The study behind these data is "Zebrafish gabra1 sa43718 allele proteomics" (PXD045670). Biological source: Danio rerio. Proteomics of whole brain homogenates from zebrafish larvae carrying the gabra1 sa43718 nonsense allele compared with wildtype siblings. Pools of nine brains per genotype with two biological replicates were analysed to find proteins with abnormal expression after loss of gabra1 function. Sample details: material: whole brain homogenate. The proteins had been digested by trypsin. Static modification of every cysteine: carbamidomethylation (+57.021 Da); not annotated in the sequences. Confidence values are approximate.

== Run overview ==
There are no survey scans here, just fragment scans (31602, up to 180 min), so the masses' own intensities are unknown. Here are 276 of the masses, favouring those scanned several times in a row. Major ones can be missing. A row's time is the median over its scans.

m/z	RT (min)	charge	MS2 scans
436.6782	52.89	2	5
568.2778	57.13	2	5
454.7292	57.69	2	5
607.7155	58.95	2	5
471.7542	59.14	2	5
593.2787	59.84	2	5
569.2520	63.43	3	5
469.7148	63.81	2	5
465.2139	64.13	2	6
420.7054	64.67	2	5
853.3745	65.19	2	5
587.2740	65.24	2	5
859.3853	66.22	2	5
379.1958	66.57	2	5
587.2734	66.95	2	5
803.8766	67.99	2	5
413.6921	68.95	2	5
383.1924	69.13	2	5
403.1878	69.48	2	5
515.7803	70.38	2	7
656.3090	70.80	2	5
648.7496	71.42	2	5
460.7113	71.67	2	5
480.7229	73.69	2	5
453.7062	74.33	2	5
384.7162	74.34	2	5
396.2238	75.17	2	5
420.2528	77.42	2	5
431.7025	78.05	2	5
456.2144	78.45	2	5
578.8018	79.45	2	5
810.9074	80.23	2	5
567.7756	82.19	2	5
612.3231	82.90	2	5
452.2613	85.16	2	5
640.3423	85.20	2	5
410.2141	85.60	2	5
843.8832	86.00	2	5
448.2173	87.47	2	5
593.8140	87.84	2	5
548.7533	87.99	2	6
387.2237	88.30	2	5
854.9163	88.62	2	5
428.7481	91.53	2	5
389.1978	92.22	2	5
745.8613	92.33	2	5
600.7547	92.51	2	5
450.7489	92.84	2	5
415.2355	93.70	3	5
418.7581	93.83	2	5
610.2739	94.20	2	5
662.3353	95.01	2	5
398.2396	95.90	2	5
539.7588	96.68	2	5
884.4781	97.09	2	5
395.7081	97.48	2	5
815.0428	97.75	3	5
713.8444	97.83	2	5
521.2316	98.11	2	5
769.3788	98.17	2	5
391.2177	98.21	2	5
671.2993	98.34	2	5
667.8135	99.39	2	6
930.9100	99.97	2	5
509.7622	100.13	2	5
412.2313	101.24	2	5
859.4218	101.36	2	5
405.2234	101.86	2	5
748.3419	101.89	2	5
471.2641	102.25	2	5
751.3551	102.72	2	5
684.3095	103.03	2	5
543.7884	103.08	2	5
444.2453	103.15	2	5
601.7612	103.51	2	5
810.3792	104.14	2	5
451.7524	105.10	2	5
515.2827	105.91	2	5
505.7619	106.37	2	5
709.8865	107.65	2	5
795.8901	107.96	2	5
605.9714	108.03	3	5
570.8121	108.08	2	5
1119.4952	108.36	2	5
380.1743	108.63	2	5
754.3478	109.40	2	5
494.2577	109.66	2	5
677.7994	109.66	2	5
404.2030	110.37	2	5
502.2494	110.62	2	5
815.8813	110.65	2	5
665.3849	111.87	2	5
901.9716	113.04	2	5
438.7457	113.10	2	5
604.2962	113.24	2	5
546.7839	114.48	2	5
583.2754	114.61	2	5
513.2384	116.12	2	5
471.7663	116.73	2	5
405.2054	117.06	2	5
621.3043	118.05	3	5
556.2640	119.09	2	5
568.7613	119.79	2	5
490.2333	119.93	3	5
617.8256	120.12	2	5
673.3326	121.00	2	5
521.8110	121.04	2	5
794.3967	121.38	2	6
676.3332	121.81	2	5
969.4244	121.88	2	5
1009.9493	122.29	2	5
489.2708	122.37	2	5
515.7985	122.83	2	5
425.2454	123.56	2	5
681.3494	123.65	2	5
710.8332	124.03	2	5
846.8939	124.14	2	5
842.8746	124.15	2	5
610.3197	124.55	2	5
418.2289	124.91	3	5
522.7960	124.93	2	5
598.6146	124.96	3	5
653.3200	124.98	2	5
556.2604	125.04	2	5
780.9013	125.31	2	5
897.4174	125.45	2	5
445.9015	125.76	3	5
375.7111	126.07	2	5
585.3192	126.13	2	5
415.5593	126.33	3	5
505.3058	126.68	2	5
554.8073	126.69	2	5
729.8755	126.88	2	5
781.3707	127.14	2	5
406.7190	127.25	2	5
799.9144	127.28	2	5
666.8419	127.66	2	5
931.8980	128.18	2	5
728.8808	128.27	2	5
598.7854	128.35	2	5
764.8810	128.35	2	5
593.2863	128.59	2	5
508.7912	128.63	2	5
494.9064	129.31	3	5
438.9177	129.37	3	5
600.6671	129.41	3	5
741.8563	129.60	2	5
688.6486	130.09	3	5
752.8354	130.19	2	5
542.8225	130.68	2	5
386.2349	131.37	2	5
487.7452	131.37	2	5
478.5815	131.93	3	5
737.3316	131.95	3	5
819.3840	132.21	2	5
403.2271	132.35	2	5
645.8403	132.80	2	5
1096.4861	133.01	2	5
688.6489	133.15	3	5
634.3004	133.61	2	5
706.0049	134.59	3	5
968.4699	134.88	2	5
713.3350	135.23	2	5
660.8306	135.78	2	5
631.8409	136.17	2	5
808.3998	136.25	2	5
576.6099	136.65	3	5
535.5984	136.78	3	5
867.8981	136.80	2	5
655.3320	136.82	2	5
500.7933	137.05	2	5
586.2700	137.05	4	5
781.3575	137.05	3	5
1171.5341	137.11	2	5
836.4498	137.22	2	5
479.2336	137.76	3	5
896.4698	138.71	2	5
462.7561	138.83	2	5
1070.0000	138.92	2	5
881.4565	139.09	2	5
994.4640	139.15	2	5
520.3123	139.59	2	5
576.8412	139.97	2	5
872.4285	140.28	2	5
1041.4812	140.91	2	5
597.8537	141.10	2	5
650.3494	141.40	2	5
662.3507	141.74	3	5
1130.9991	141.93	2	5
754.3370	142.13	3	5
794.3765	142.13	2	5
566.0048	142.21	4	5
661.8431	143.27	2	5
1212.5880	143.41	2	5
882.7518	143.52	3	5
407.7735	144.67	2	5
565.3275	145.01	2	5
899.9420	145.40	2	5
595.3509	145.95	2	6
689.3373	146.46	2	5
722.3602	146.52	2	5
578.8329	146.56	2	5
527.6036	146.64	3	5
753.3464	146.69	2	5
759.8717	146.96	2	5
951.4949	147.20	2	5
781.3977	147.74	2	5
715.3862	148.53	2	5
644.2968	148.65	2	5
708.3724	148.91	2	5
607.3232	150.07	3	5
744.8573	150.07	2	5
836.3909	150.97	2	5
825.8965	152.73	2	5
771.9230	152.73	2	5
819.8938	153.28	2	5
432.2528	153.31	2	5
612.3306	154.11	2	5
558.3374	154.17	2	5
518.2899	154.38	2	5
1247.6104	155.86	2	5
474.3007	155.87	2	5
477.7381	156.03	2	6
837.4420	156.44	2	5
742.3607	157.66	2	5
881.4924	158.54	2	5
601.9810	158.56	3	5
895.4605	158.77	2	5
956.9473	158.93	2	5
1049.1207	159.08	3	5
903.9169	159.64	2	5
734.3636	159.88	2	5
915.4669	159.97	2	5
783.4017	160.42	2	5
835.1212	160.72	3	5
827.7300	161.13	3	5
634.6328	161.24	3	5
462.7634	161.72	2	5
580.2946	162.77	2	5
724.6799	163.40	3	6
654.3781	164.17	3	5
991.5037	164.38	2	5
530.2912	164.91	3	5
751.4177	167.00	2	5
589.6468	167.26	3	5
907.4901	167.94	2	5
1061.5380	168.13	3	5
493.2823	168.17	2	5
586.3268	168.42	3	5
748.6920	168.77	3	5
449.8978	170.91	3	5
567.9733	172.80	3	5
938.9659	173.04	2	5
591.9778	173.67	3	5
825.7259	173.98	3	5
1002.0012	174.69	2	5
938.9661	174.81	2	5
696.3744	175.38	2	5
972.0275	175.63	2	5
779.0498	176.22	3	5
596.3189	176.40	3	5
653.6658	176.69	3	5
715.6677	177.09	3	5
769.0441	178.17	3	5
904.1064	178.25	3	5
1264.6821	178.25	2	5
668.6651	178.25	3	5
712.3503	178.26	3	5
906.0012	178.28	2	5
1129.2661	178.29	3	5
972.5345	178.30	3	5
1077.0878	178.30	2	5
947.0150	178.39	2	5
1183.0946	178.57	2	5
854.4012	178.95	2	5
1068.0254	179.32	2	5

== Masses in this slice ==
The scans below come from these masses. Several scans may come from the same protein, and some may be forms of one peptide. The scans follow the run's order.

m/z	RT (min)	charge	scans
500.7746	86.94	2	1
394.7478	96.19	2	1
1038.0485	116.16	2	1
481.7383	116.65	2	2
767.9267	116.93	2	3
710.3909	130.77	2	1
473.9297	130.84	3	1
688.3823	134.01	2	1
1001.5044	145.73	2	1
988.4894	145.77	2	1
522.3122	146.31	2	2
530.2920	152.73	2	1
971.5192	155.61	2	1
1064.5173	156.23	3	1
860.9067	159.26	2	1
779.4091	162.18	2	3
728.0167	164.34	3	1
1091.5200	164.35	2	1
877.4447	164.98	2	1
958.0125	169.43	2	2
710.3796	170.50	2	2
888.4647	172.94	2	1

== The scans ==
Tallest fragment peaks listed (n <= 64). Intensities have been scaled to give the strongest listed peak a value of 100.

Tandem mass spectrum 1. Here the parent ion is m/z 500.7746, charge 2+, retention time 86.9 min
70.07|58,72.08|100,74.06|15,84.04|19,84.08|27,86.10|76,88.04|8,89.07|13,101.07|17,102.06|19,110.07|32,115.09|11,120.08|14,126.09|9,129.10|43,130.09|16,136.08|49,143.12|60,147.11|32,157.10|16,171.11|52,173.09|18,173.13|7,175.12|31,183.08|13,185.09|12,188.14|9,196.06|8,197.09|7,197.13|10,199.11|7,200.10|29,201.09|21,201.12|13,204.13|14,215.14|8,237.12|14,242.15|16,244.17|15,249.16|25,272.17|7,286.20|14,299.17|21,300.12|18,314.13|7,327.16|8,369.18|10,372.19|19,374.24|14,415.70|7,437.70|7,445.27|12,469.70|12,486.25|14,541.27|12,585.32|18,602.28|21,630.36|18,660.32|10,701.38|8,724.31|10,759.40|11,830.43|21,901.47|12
Leading candidate: VAAENAAGIGK (confidence 99%)
Labelled peaks: V immonium (72.08) | L/I immonium (86.10) | a2 (143.12) | b2 (171.11) | y1-H2O (129.10) | y1 (147.11) | internal-AAG (200.10) | K-NH3 immonium (84.08) | internal-AGIG (299.17) | y9 (830.43) | E immonium (102.06) | E-H2O immonium (84.04) | y7 (630.36) | b3 (242.15) | y1-NH3 (130.09) | y2 (204.13) | y4 (374.24) | y10 (901.47) | y5 (445.27) | y8 (759.40)

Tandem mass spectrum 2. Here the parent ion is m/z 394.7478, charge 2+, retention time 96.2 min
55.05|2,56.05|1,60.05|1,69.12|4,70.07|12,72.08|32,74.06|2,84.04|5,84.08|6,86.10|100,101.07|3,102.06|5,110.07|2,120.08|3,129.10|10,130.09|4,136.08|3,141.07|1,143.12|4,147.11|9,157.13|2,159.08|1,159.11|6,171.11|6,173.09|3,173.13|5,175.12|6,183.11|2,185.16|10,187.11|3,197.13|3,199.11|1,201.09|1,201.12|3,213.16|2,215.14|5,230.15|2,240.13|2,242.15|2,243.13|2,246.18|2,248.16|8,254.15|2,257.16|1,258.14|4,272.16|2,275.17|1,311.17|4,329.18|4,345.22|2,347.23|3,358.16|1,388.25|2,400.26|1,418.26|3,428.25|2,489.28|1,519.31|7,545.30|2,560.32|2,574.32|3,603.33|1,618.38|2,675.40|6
Leading candidate: LGVTAVTK (confidence 99%)
Labelled peaks: L/I immonium (86.10) | V immonium (72.08) | y1-H2O (129.10) | y1 (147.11) | y2 (248.16) | y5 (519.31) | b2 (171.11) | K-NH3 immonium (84.08) | y7 (675.40) | internal-GVTA (329.18) | y1-NH3 (130.09) | a2 (143.12) | internal-GVT (258.14) | y4-NH3²⁺ (201.12) | y3 (347.23) | internal-TA (173.09) | y4 (418.26) | internal-VTA-H2O (254.15) | internal-VTA (272.16) | T immonium (74.06) | y6 (618.38) | y2-H2O (230.15) | internal-GVT-H2O (240.13) | y4-H2O (400.26)

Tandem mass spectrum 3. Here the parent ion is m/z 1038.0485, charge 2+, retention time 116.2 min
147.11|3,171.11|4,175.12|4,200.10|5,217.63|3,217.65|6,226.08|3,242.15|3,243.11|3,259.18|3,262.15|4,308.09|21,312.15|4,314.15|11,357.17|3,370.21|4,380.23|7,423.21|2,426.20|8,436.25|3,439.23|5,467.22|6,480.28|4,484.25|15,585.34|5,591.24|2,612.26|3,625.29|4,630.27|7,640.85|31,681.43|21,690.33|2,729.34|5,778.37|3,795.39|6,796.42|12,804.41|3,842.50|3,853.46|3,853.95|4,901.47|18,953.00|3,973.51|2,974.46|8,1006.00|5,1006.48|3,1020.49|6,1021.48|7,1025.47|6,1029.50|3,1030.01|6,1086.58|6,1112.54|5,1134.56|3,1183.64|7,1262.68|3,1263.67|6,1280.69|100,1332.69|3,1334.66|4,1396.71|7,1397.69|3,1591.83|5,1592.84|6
Leading candidate: AVAQNPVDPPGKPEVTNVSR (confidence 99%)
Labelled peaks: y12 (1280.69) | y12²⁺ (640.85) | y8 (901.47) | b5 (484.25) | y15²⁺ (796.42) | internal-AQN (314.15) | internal-NPVD (426.20) | y11 (1183.64) | internal-PPGK (380.23) | b8 (795.39) | b5-NH3 (467.22) | y10 (1086.58) | y15 13C (1592.84) | y12-NH3 (1263.67) | y15 (1591.83) | internal-AQ (200.10) | internal-QNPV (439.23) | y1 (175.12) | internal-PVD (312.15) | y2 (262.15) | b4 (370.21) | b2 (171.11) | y12-H2O (1262.68) | b8-NH3 (778.37) | y18²⁺ (953.00) | b3 (242.15) | y7 (804.41) | internal-QN (243.11) | b11-NH3 (1029.50) | y16²⁺ (853.46)

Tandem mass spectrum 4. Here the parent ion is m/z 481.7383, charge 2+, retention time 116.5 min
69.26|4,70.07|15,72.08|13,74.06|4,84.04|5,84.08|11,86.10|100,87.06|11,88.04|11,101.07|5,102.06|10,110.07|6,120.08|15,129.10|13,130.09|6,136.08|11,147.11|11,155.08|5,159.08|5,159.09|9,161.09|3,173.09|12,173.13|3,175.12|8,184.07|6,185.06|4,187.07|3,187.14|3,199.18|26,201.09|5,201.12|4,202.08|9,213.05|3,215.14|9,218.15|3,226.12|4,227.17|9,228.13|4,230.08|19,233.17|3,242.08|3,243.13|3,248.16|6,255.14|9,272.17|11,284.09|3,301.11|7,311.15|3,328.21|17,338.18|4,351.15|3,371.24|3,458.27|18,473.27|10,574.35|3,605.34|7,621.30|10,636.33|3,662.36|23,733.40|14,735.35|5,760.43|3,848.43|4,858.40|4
Leading candidate: NDAGFSVPR (confidence 99%)
Labelled peaks: y6 (662.36) | b2 (230.08) | y4 (458.27) | P immonium (70.07) | F immonium (120.08) | y7 (733.40) | V immonium (72.08) | D immonium (88.04) | y2 (272.17) | a1 (87.06) | y2-NH3 (255.14) | a2 (202.08) | y1 (175.12) | y5 (605.34) | b3 (301.11) | y8 (848.43) | b3-NH3 (284.09) | b2-NH3 (213.05) | y3 (371.24)

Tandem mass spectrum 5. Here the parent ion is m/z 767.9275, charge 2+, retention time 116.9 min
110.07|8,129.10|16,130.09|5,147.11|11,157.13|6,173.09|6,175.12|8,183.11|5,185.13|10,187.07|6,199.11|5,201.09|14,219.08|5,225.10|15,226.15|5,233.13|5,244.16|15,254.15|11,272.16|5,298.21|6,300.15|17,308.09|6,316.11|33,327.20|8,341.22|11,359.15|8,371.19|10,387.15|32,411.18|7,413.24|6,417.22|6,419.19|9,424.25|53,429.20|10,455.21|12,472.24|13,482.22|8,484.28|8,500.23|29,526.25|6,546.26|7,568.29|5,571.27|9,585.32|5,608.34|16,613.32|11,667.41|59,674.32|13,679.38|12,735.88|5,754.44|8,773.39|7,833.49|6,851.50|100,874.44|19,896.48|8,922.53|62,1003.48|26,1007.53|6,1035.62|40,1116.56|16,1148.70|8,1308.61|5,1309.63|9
Leading candidate: AEDALLAPSPPTKPK (confidence 99%)
Labelled peaks: y8 (851.50) | y9 (922.53) | y6 (667.41) | internal-PPTK (424.25) | y10 (1035.62) | b3 (316.11) | b4 (387.15) | b5 (500.23) | internal-DAL (300.15) | internal-PSPPTK (608.34) | y1-H2O (129.10) | y2 (244.16) | b2 (201.09) | a5 (472.24) | b6 (613.32) | y1 (147.11) | internal-AL (185.13) | internal-EDAL (429.20) | internal-PTK (327.20) | y11 (1148.70) | y7 (754.44) | a4 (359.15) | b5-H2O (482.22) | y8-H2O (833.49) | internal-DALL (413.24) | internal-AL-CO (157.13) | internal-DA (187.07) | a2 (173.09) | internal-ALL (298.21) | y2-H2O (226.15) | y1-NH3 (130.09) | internal-PT (199.11)

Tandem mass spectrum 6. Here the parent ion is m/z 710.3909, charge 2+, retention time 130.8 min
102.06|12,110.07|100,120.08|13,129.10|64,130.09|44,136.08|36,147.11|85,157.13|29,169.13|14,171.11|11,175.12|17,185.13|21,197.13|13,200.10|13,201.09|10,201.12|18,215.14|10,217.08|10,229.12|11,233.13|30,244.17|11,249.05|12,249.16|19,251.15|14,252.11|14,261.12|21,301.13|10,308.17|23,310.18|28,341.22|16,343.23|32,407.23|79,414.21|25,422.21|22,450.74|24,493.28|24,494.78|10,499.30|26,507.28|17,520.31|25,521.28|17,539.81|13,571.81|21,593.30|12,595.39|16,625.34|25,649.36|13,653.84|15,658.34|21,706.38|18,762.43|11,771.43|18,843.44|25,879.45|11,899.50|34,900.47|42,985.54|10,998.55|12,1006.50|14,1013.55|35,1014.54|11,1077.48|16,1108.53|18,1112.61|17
Leading candidate: LGHNVHLELPYK (confidence 99%)
Labelled peaks: H immonium (110.07) | y1 (147.11) | y3 (407.23) | y1-H2O (129.10) | y1-NH3 (130.09) | b8 (900.47) | Y immonium (136.08) | b9 (1013.55) | y7 (899.50) | internal-PY-CO (233.13) | y2 (310.18) | y4 (520.31) | y10²⁺ (625.34) | internal-HLEL (493.28) | b8²⁺ (450.74) | b3 (308.17) | b4 (422.21) | internal-PY (261.12) | b6 (658.34) | b7 (771.43) | b5 (521.28) | y9 (1112.61) | b9²⁺ (507.28) | y11²⁺ (653.84) | internal-HN (252.11) | internal-HL (251.15) | y5 (649.36) | y8 (998.55) | E immonium (102.06) | y6 (762.43) | b2 (171.11)

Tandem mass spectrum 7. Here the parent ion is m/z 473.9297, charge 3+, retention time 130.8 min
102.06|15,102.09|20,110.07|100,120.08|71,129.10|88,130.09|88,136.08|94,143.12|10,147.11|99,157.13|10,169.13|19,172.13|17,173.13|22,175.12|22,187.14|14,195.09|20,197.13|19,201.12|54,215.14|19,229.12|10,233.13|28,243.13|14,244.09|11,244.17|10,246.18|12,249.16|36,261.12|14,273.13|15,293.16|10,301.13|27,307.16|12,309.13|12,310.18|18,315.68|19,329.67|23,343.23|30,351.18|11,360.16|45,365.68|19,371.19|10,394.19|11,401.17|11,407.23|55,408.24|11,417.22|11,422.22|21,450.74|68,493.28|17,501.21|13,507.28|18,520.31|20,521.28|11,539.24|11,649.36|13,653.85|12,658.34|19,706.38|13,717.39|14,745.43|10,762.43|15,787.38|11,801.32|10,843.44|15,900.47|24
Same neutral mass as scan 6, in a different charge state and at about the same time. The peaks in common include that scan's b9²⁺, y1, y2, y3, y4, y5, y6 and y11²⁺.
Leading candidate: LGHNVHLELPYK (confidence 99%)
Labelled peaks: H immonium (110.07) | y1 (147.11) | Y immonium (136.08) | y1-NH3 (130.09) | y1-H2O (129.10) | b8²⁺ (450.74) | y3 (407.23) | internal-PY-CO (233.13) | b8 (900.47) | b6²⁺ (329.67) | internal-GH (195.09) | y4 (520.31) | internal-LE-CO (215.14) | b6 (658.34) | b9²⁺ (507.28) | y2 (310.18) | internal-HLEL (493.28) | E immonium (102.06) | y6 (762.43) | internal-LE (243.13) | internal-PY (261.12) | y5 (649.36) | y11²⁺ (653.85) | internal-GHN (309.13) | b5 (521.28) | y10³⁺ (417.22) | internal-HNV (351.18) | a2 (143.12)

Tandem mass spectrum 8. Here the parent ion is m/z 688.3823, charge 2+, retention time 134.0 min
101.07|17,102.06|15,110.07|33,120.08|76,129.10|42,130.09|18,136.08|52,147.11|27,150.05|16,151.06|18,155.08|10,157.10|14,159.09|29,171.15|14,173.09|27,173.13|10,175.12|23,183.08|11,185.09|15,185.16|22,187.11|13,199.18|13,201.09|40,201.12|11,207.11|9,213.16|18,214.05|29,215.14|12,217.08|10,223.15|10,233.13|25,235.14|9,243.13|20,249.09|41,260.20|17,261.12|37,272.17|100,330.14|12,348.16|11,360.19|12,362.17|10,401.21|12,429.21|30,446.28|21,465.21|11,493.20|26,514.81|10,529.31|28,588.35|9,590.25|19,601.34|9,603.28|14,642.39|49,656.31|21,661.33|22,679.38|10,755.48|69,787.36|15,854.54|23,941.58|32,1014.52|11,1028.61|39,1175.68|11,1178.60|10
Leading candidate: EAFSSVIIKEPR (confidence 99%)
Labelled peaks: y2 (272.17) | F immonium (120.08) | y6 (755.48) | y5 (642.39) | b2 (201.09) | y9 (1028.61) | y8 (941.58) | y4 (529.31) | a2 (173.09) | y7 (854.54) | y1 (175.12) | internal-VI-CO (185.16) | internal-VI (213.16) | a1 (102.06) | b6-H2O (603.28) | internal-SV (187.11) | y3 (401.21) | b3-H2O (330.14) | b2-H2O (183.08) | y10 (1175.68) | b3 (348.16) | y9²⁺ (514.81) | parent-H2O²⁺ (679.38) | y10²⁺ (588.35)

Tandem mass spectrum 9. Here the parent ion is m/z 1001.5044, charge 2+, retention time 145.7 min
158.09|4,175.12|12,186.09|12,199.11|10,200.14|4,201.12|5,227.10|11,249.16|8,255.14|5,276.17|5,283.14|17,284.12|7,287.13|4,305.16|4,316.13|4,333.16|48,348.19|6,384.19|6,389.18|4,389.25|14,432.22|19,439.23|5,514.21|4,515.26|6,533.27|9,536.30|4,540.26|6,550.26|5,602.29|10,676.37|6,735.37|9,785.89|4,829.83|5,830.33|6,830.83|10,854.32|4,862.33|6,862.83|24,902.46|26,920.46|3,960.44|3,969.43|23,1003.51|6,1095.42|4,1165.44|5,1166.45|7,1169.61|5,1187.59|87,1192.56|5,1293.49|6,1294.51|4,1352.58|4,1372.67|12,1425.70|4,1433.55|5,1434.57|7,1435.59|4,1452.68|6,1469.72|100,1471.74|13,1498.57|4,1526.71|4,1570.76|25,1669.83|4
Leading candidate: NAFVTPGQPSTPEATDITR (confidence 90%)
Labelled peaks: y14 (1469.72) | y11 (1187.59) | b3 (333.16) | y8 (902.46) | y15 (1570.76) | b4 (432.22) | internal-PGQ (283.14) | y3 (389.25) | y13 (1372.67) | b2 (186.09) | y1 (175.12) | internal-PE (227.10) | internal-TP (199.11) | b5 (533.27) | y14²⁺ (735.37) | y14-NH3 (1452.68) | b5-H2O (515.26) | y9 (1003.51) | y6 (676.37) | internal-FVT (348.19) | internal-TPGQ (384.19) | y2 (276.17) | internal-VT (201.12) | y16 (1669.83) | b3-NH3 (316.13) | y15²⁺ (785.89) | a3 (305.16) | internal-PEATD (514.21) | a2 (158.09)

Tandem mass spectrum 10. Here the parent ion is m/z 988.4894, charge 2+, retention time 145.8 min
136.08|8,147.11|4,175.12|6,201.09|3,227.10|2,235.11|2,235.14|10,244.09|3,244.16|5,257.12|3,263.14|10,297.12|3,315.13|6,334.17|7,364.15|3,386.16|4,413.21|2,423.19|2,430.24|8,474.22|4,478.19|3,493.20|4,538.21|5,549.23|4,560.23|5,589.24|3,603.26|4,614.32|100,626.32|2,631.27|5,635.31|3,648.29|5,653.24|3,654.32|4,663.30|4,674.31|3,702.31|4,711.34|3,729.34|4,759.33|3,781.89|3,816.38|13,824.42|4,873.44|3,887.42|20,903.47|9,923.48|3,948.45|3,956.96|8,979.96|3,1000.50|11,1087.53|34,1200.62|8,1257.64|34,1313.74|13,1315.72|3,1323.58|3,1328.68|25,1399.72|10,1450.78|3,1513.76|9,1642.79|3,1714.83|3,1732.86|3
Leading candidate: VYAENAAGLSLASDPSPSAR (confidence 99%)
Labelled peaks: y6 (614.32) | y11 (1087.53) | y13 (1257.64) | y14 (1328.68) | y9 (887.42) | y8 (816.38) | y10 (1000.50) | b2 (263.14) | y15 (1399.72) | a2 (235.14) | y16 (1513.76) | y12 (1200.62) | Y immonium (136.08) | y4 (430.24) | b3 (334.17) | internal-AEN (315.13) | y1 (175.12) | b5-NH3 (560.23) | b6 (648.29) | b6-NH3 (631.27) | b7-NH3 (702.31) | internal-AENA (386.16) | internal-YAE (364.15) | internal-AE (201.09) | internal-EN (244.09) | internal-NAA (257.12) | y7-H2O (711.34) | b8-NH3 (759.33) | internal-YAEN (478.19) | internal-AEN-H2O (297.12) | parent-NH3²⁺ (979.96) | y17 (1642.79) | internal-YA (235.11) | y4-NH3 (413.21)

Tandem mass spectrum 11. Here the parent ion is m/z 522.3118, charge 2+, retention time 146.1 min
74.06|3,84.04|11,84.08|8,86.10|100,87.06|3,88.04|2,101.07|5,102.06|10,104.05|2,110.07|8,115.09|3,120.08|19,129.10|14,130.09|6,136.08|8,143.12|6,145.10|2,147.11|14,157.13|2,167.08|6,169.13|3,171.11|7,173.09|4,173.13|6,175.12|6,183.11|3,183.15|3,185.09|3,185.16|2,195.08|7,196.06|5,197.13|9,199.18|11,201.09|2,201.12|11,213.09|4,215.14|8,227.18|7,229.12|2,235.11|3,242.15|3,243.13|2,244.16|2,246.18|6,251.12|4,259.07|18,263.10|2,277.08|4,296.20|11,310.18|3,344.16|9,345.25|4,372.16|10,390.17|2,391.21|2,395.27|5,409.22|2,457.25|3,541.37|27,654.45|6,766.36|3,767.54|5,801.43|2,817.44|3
Leading candidate: EM(ox)IIPVVVK (confidence 99%)
Labelled peaks: L/I immonium (86.10) | y5 (541.37) | b2-H2O (259.07) | y1 (147.11) | y1-H2O (129.10) | E-H2O immonium (84.04) | internal-II-CO (199.18) | internal-PVV (296.20) | b3-H2O (372.16) | a1 (102.06) | internal-PV (197.13) | K-NH3 immonium (84.08) | internal-II (227.18) | y1-NH3 (130.09) | y2 (246.18) | y6 (654.45) | internal-PVVV (395.27) | y7 (767.54) | b2 (277.08) | y3 (345.25) | b2-CH4SO (213.09) | internal-PV-CO (169.13) | b3 (390.17) | M immonium (104.05)

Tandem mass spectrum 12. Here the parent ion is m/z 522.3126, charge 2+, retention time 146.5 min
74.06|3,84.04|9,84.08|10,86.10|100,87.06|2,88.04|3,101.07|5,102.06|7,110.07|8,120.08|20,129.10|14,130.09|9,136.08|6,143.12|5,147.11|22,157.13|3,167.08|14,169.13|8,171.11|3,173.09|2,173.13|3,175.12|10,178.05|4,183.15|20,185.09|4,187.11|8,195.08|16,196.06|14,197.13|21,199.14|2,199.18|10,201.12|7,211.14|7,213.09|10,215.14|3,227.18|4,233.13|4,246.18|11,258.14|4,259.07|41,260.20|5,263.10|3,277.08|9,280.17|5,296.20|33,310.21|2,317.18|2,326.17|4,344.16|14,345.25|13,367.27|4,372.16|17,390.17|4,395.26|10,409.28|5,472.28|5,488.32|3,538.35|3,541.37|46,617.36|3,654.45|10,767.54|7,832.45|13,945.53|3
Same precursor as scan 11 and at about the same time. Shared peaks include that scan's b2, b3, y1, y2, y3, y5, y6 and y7.
Leading candidate: EM(ox)IIPVVVK (confidence 99%)
Labelled peaks: L/I immonium (86.10) | y5 (541.37) | b2-H2O (259.07) | internal-PVV (296.20) | y1 (147.11) | internal-PV (197.13) | internal-IP-CO (183.15) | b3-H2O (372.16) | y1-H2O (129.10) | y3 (345.25) | y2 (246.18) | internal-II-CO (199.18) | b2-CH4SO (213.09) | y6 (654.45) | K-NH3 immonium (84.08) | internal-PVVV (395.26) | b2 (277.08) | E-H2O immonium (84.04) | y1-NH3 (130.09) | internal-PV-CO (169.13) | a1 (102.06) | y7 (767.54) | internal-IP (211.14) | internal-IPVV (409.28) | internal-II (227.18) | b3 (390.17) | b3-CH4SO (326.17) | internal-IPV (310.21) | internal-VV (199.14)

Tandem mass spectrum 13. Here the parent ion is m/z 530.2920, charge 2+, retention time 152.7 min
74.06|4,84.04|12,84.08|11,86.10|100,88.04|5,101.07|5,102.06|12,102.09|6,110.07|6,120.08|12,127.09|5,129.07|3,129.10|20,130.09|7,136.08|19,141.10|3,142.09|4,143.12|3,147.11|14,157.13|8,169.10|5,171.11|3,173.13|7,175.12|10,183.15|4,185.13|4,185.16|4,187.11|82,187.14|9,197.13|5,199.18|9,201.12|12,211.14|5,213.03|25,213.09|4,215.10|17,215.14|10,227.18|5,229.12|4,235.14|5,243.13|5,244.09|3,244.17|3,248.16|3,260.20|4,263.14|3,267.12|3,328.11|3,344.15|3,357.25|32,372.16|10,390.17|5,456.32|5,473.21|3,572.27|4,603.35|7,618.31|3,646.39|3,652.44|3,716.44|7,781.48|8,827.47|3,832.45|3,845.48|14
Leading candidate: DVEIM(ox)VPLK (confidence 99%)
Labelled peaks: L/I immonium (86.10) | a2 (187.11) | y3 (357.25) | y1-H2O (129.10) | b2 (215.10) | y7 (845.48) | y1 (147.11) | E-H2O immonium (84.04) | E immonium (102.06) | internal-VE-CO (201.12) | K-NH3 immonium (84.08) | internal-EIM(ox)-H2O (372.16) | internal-EI-CO (215.14) | y7-CH4SO (781.48) | y5 (603.35) | y6 (716.44) | y1-NH3 (130.09) | internal-EIM(ox) (390.17) | a1 (88.04) | internal-VP (197.13) | internal-PL (211.14) | y4 (456.32) | internal-EI (243.13) | y2 (260.20) | internal-PL-CO (183.15) | internal-VE (229.12) | b3 (344.15) | y6-CH4SO (652.44) | y7-H2O (827.47)

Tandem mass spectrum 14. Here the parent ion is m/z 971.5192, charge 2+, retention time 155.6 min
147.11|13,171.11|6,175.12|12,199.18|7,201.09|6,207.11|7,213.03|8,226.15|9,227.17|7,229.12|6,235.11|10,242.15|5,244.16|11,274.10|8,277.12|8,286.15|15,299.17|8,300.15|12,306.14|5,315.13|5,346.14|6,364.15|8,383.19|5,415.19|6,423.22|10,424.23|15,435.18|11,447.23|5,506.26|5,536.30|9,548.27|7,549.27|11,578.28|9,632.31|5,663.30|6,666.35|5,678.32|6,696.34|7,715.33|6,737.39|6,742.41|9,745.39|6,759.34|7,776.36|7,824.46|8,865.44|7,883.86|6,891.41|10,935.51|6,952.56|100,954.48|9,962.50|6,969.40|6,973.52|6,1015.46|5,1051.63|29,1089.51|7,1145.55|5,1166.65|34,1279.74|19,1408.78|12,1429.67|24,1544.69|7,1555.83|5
Leading candidate: IGESFEIDVPISGRPTPK (confidence 99%)
Labelled peaks: y9 (952.56) | y11 (1166.65) | y10 (1051.63) | y12 (1279.74) | y1 (147.11) | y13 (1408.78) | b3 (300.15) | y2 (244.16) | internal-SF (235.11) | b8 (891.41) | y7 (742.41) | y2-H2O (226.15) | internal-ESF (364.15) | internal-GES (274.10) | internal-FE (277.12) | internal-SF-CO (207.11) | internal-ID (229.12) | b6 (663.30) | b2 (171.11) | internal-ESF-H2O (346.14) | y14 (1555.83)

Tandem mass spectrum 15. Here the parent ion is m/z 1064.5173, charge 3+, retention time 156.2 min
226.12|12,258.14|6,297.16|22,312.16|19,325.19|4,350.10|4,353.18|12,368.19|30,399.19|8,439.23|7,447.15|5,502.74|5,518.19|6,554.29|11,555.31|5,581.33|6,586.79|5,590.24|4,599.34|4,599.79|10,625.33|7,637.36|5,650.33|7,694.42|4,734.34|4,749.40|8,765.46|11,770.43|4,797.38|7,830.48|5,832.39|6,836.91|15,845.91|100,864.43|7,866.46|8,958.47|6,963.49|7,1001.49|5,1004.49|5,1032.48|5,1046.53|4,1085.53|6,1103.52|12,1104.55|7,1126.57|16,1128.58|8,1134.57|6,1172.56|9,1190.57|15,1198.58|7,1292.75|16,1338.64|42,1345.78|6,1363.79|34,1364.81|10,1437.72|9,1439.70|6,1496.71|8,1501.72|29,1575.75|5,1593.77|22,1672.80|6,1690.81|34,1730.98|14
Leading candidate: M(ox)SDASKPVTAVSPVDPPGTPDYVDVTSESVK (confidence 99%)
Labelled peaks: y16²⁺ (845.91) | y12 (1338.64) | y16 (1690.81) | b15 (1501.72) | y15 (1593.77) | internal-PVD (312.16) | y10 (1126.57) | y16-H2O²⁺ (836.91) | b12 (1190.57) | internal-PPGT (353.18) | b11 (1103.52) | b15-CH4SO (1437.72) | b12-H2O (1172.56) | internal-SPVD (399.19) | y14 (1496.71) | y7 (749.40) | y8 (864.43) | y9 (963.49) | y6 (650.33) | y15²⁺ (797.38) | b8 (832.39) | y13 (1439.70) | y16-H2O (1672.80) | internal-AVS (258.14) | b11-H2O (1085.53) | b12-H2O²⁺ (586.79) | internal-PVTAVS (555.31) | y15-H2O (1575.75) | b10²⁺ (502.74) | y19²⁺ (1001.49) | internal-PDYVD (590.24) | b3 (350.10)

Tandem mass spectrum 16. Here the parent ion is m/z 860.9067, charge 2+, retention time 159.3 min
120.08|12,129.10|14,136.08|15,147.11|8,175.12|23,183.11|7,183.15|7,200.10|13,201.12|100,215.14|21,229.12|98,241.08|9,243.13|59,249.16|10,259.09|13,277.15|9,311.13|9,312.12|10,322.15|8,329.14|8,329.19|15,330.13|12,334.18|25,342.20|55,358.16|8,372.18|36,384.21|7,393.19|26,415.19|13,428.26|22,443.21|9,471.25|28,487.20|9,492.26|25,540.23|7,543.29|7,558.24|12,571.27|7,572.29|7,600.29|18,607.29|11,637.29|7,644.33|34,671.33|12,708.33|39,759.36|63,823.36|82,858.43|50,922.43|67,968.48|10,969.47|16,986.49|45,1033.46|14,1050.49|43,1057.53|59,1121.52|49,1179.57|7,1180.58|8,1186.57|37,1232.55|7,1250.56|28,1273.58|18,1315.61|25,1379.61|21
Leading candidate: DILEEAQVDTDVAM(ox)R (confidence 99%)
Labelled peaks: a2 (201.12) | b2 (229.12) | y7 (823.36) | y8 (922.43) | y7-CH4SO (759.36) | internal-LE (243.13) | y10-CH4SO (1057.53) | b3 (342.20) | y8-CH4SO (858.43) | y10 (1121.52) | y9-CH4SO (986.49) | y9 (1050.49) | y6 (708.33) | y11-CH4SO (1186.57) | internal-LEE (372.18) | y6-CH4SO (644.33) | y11 (1250.56) | b4 (471.25) | y3 (393.19) | y12-CH4SO (1315.61) | y4 (492.26) | y1 (175.12) | y4-CH4SO (428.26) | internal-LE-CO (215.14) | y12 (1379.61) | b5 (600.29) | y3-CH4SO (329.19) | y9-NH3 (1033.46) | internal-EE (259.09) | internal-AQ (200.10) | b6 (671.33) | internal-EEA (330.13) | y5 (607.29) | internal-EEA-H2O (312.12) | internal-LEEA (443.21) | internal-EE-H2O (241.08) | internal-EAQ-H2O (311.13) | internal-EAQ (329.14) | y2 (322.15) | y5-CH4SO (543.29) | a5 (572.29) | y11-H2O (1232.55)

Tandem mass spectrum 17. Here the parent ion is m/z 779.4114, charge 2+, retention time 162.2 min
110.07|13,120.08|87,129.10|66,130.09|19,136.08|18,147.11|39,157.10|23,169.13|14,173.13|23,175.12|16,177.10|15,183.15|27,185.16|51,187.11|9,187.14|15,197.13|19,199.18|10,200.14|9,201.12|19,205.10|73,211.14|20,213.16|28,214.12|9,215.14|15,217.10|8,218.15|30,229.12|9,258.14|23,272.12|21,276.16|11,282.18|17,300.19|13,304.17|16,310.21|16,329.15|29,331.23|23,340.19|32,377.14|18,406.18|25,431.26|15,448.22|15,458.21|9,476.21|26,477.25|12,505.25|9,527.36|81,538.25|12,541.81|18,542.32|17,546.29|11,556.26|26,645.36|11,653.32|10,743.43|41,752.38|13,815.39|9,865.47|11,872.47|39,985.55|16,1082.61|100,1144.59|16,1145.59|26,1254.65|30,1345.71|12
Leading candidate: FGVGDPLESEPVIAK (confidence 99%)
Labelled peaks: y10 (1082.61) | F immonium (120.08) | y5 (527.36) | b2 (205.10) | y1-H2O (129.10) | y7 (743.43) | y1 (147.11) | y8 (872.47) | internal-PLE (340.19) | y12 (1254.65) | y2 (218.15) | internal-GVGD (329.15) | internal-PL-CO (183.15) | b5 (476.21) | internal-PLESE (556.26) | y3 (331.23) | internal-GV (157.10) | internal-VGD (272.12) | internal-PL (211.14) | y2-NH3 (201.12) | internal-PV (197.13) | y1-NH3 (130.09) | y10²⁺ (541.81) | b3 (304.17) | y9 (985.55) | internal-PVI (310.21) | a5 (448.22) | a2 (177.10) | internal-PV-CO (169.13) | internal-PLESEP (653.32) | b5-H2O (458.21) | internal-GVG (214.12) | b8 (815.39) | y2-H2O (200.14)
Probable second peptide in the scan: LVSIGAEEIVDGNLK/2 at m/z 778.93, with b2 (213.16) | b3 (300.19) | y4 (431.26) | y5 (546.29) | y6 (645.36) | y11 (1144.59)

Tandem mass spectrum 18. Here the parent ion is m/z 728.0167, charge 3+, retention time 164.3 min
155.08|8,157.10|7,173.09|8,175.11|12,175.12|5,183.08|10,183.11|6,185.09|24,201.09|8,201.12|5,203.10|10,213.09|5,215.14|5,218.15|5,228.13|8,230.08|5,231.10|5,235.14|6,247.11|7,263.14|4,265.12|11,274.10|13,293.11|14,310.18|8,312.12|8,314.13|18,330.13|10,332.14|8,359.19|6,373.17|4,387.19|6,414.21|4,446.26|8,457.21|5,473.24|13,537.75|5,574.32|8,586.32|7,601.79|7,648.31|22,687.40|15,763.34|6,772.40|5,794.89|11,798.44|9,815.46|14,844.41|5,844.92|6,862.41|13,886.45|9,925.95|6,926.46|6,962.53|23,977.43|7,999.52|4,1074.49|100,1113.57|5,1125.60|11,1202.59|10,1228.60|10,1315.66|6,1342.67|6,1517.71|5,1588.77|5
Leading candidate: TTEYVASDLKPDVDYYFR (confidence 99%)
Labelled peaks: y8 (1074.49) | b2-H2O (185.09) | y4 (648.31) | b3-H2O (314.13) | internal-EY (293.11) | internal-ASD (274.10) | y6 (862.41) | a2 (175.11) | y13²⁺ (794.89) | internal-EY-CO (265.12) | y9 (1202.59) | b2 (203.10) | internal-DVD (330.13) | b3 (332.14) | y9²⁺ (601.79) | y7 (977.43) | internal-YV-CO (235.14) | y15²⁺ (925.95) | internal-ASDL (387.19) | y5 (763.34) | y10 (1315.66) | y13 (1588.77) | y1 (175.12) | internal-PD (213.09) | internal-TE (231.10) | y14²⁺ (844.41) | y8²⁺ (537.75) | y12 (1517.71) | internal-YV (263.14) | y5-H2O²⁺ (373.17)
Probable second peptide in the scan: INDNLNWIYYK/2 at m/z 728.37, with b2 (228.13) | y2 (310.18) | y3 (473.24) | y4 (586.32) | y5 (772.40) | y6 (886.45) | y7 (999.52) | y8 (1113.57) | y9 (1228.60)

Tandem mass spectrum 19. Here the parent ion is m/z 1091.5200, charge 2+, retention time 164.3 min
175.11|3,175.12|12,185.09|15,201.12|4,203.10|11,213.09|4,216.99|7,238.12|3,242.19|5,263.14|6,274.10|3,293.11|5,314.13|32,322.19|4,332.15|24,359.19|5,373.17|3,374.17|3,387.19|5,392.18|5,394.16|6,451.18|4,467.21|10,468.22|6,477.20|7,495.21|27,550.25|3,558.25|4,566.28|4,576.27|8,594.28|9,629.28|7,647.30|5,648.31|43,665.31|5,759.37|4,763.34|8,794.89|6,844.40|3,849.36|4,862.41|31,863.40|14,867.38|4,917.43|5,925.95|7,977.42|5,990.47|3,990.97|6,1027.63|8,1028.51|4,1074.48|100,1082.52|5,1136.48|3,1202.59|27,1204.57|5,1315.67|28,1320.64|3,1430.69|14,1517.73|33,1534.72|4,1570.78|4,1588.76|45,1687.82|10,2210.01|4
Same neutral mass as scan 18, in a different charge state and at about the same time. Shared peaks include that scan's y6, y8, y9, y10, y12, y13, y13²⁺ and y15²⁺.
Leading candidate: TTEYVASDLKPDVDYYFR (confidence 99%)
Labelled peaks: y8 (1074.48) | y13 (1588.76) | y4 (648.31) | y12 (1517.73) | b3-H2O (314.13) | y6 (862.41) | y10 (1315.67) | b4 (495.21) | y9 (1202.59) | b3 (332.15) | b2-H2O (185.09) | y11 (1430.69) | y1 (175.12) | b2 (203.10) | a4 (467.21) | y14 (1687.82) | b5 (594.28) | y5 (763.34) | b5-H2O (576.27) | b4-H2O (477.20) | y15²⁺ (925.95) | internal-YV (263.14) | y13²⁺ (794.89) | internal-TEY (394.16) | y3-NH3 (468.22) | y16²⁺ 13C (990.97) | b6-H2O (647.30) | internal-EYV (392.18) | internal-LK (242.19) | parent-H2O²⁺ (1082.52) | internal-EY (293.11) | internal-ASDL (387.19) | y15-NH3²⁺ (917.43) | b6 (665.31) | y12²⁺ (759.37) | internal-PD (213.09) | b8-H2O (849.36) | b14 (1534.72) | y2 (322.19) | b8 (867.38) | y16²⁺ (990.47) | internal-EYV-H2O (374.17) | b12 (1320.64) | internal-ASD (274.10) | a2 (175.11) | internal-VASD (373.17)

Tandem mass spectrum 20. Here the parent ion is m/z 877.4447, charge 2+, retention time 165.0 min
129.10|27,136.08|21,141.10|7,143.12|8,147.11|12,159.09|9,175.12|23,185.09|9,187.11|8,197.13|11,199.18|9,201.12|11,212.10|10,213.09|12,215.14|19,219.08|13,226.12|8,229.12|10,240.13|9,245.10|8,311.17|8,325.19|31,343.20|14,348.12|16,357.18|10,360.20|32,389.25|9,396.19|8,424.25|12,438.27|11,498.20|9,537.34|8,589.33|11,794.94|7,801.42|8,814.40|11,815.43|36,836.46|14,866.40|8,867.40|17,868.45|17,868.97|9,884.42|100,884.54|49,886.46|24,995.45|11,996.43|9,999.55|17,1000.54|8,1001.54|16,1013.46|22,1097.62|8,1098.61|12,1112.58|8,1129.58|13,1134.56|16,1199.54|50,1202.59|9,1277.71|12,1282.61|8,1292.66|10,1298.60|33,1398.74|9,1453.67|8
Leading candidate: GALTIVWEPPTNDGGAR (confidence 90%)
Labelled peaks: y9 (884.42) | y11 (1199.54) | y12 (1298.60) | y4 (360.20) | b4-H2O (325.19) | y1 (175.12) | y10 (1013.46) | y9-NH3 (867.40) | parent-H2O²⁺ (868.45) | b4 (343.20) | y10-H2O (995.45) | b5-H2O (438.27) | y10-NH3 (996.43) | W immonium (159.09) | b6-H2O (537.34) | y9-H2O (866.40)

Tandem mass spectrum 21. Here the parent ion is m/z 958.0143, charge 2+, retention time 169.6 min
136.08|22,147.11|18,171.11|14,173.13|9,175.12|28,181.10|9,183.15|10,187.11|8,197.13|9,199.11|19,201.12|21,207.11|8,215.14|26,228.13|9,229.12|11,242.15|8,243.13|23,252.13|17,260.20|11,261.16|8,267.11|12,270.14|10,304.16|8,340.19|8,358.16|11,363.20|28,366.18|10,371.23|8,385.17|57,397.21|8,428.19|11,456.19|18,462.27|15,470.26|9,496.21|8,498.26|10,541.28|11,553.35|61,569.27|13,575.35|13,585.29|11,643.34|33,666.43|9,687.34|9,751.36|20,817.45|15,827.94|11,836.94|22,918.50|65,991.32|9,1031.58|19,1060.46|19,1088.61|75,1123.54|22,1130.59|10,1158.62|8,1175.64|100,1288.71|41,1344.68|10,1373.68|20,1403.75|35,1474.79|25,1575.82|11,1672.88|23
Leading candidate: IEPTADLSGITNQLVTSR (confidence 99%)
Labelled peaks: y11 (1175.64) | y10 (1088.61) | y8 (918.50) | internal-PTAD (385.17) | y12 (1288.71) | y13 (1403.75) | y3 (363.20) | y1 (175.12) | a2 (215.14) | y14 (1474.79) | b2 (243.13) | y16 (1672.88) | y16²⁺ (836.94) | internal-LS (201.12) | y9 (1031.58) | internal-PT (199.11) | internal-PTA-H2O (252.13) | y7 (817.45) | y4 (462.27) | internal-GI (171.11) | y5 (575.35) | y15 (1575.82) | y16-H2O²⁺ (827.94) | internal-PTADLS (585.29) | internal-DL (229.12) | internal-PTA (270.14) | internal-PTADL (498.26) | internal-PT-H2O (181.10) | internal-LS-CO (173.13) | y11-NH3 (1158.62) | internal-QL (242.15) | internal-LSGI (371.23) | b3 (340.19)

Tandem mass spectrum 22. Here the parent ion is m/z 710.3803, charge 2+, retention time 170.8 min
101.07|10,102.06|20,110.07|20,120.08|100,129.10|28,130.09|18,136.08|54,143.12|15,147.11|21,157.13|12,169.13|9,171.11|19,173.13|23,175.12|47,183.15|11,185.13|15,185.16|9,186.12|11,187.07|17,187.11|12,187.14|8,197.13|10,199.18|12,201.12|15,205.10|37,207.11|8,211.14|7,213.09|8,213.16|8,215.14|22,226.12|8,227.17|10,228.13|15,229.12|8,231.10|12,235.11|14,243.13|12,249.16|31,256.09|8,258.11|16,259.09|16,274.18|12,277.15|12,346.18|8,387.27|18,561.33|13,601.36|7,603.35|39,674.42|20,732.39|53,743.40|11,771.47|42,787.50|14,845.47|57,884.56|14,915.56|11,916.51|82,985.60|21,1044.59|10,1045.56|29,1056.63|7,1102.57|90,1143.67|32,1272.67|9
Leading candidate: FGLGEALESEIVR (confidence 99%)
Labelled peaks: F immonium (120.08) | y10 (1102.57) | y8 (916.51) | y7 (845.47) | y6 (732.39) | y1 (175.12) | y5 (603.35) | b2 (205.10) | y9 (1045.56) | internal-LE-CO (215.14) | E immonium (102.06) | internal-GL (171.11) | y3 (387.27) | internal-GE (187.07) | internal-GEA (258.11) | internal-GL-CO (143.12) | internal-AL (185.13) | internal-GLG (228.13) | internal-AL-CO (157.13) | y2 (274.18) | internal-LE (243.13) | internal-IV-CO (185.16) | y12 (1272.67) | internal-IV (213.16)

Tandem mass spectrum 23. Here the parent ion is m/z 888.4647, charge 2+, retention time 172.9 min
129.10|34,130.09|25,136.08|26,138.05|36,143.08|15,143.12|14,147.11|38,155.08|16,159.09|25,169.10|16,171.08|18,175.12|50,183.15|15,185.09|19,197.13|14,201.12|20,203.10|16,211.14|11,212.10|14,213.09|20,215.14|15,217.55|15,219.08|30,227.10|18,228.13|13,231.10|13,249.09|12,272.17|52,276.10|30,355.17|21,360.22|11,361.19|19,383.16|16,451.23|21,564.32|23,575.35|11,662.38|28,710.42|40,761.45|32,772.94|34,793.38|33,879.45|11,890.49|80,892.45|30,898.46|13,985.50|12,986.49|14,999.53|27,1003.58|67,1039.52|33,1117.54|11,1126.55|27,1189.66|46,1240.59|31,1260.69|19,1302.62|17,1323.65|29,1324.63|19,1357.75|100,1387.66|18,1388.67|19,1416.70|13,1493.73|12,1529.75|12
Leading candidate: ETSTPAWIEVSSLVTR (confidence 99%)
Labelled peaks: y12 (1357.75) | y8 (890.49) | y9 (1003.58) | y1 (175.12) | y10 (1189.66) | y7 (761.45) | y6 (662.38) | W immonium (159.09) | internal-PAW (355.17) | b2-H2O (213.09) | y11 (1260.69) | a2 (203.10) | b2 (231.10) | y5 (575.35) | parent-H2O²⁺ (879.45)

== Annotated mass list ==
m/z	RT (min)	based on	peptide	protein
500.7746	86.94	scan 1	VAAENAAGIGK	ttn.1
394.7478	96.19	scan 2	LGVTAVTK	ttn.1
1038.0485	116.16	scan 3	AVAQNPVDPPGKPEVTNVSR	ttn.1
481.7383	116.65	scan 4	NDAGFSVPR	ttn.1
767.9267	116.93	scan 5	AEDALLAPSPPTKPK	ttn.1
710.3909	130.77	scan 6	LGHNVHLELPYK	ttn.1
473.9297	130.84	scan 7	LGHNVHLELPYK	ttn.1
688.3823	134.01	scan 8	EAFSSVIIKEPR	ttn.1
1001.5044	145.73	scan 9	NAFVTPGQPSTPEATDITR	ttn.1
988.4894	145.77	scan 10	VYAENAAGLSLASDPSPSAR	ttn.1
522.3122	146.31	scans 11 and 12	EM(ox)IIPVVVK	ttn.1
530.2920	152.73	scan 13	DVEIM(ox)VPLK	ttn.1
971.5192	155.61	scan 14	IGESFEIDVPISGRPTPK	ttn.1
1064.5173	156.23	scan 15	M(ox)SDASKPVTAVSPVDPPGTPDYVDVTSESVK	ttn.1
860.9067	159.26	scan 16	DILEEAQVDTDVAM(ox)R	ttn.1
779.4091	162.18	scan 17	FGVGDPLESEPVIAK	ttn.1
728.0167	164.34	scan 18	TTEYVASDLKPDVDYYFR	ttn.1
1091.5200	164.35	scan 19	TTEYVASDLKPDVDYYFR	ttn.1
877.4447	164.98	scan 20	GALTIVWEPPTNDGGAR	ttn.1
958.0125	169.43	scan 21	IEPTADLSGITNQLVTSR	ttn.1
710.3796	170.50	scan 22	FGLGEALESEIVR	ttn.1
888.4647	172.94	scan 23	ETSTPAWIEVSSLVTR	ttn.1

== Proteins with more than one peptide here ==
- Scans 1, 2, 3, 4, 5, 6, 7, 8, 9, 10, 11, 12, 13, 14, 15, 16, 17, 18, 19, 20, 21, 22 and 23: 20 peptides of Titin isoform X1 (ttn.1, A0AC58GHJ4). These scans cover residues 20306-20318, 20400-20434, 20724-20731, 20803-20811, 20954-20969, 21087-21097, 21389-21422, 21567-21584, 21607-21621, 21631-21639, 21920-21931, 22185-22215, 22805-22821, 22964-23020 and 23275-23294 of its 27553 residues.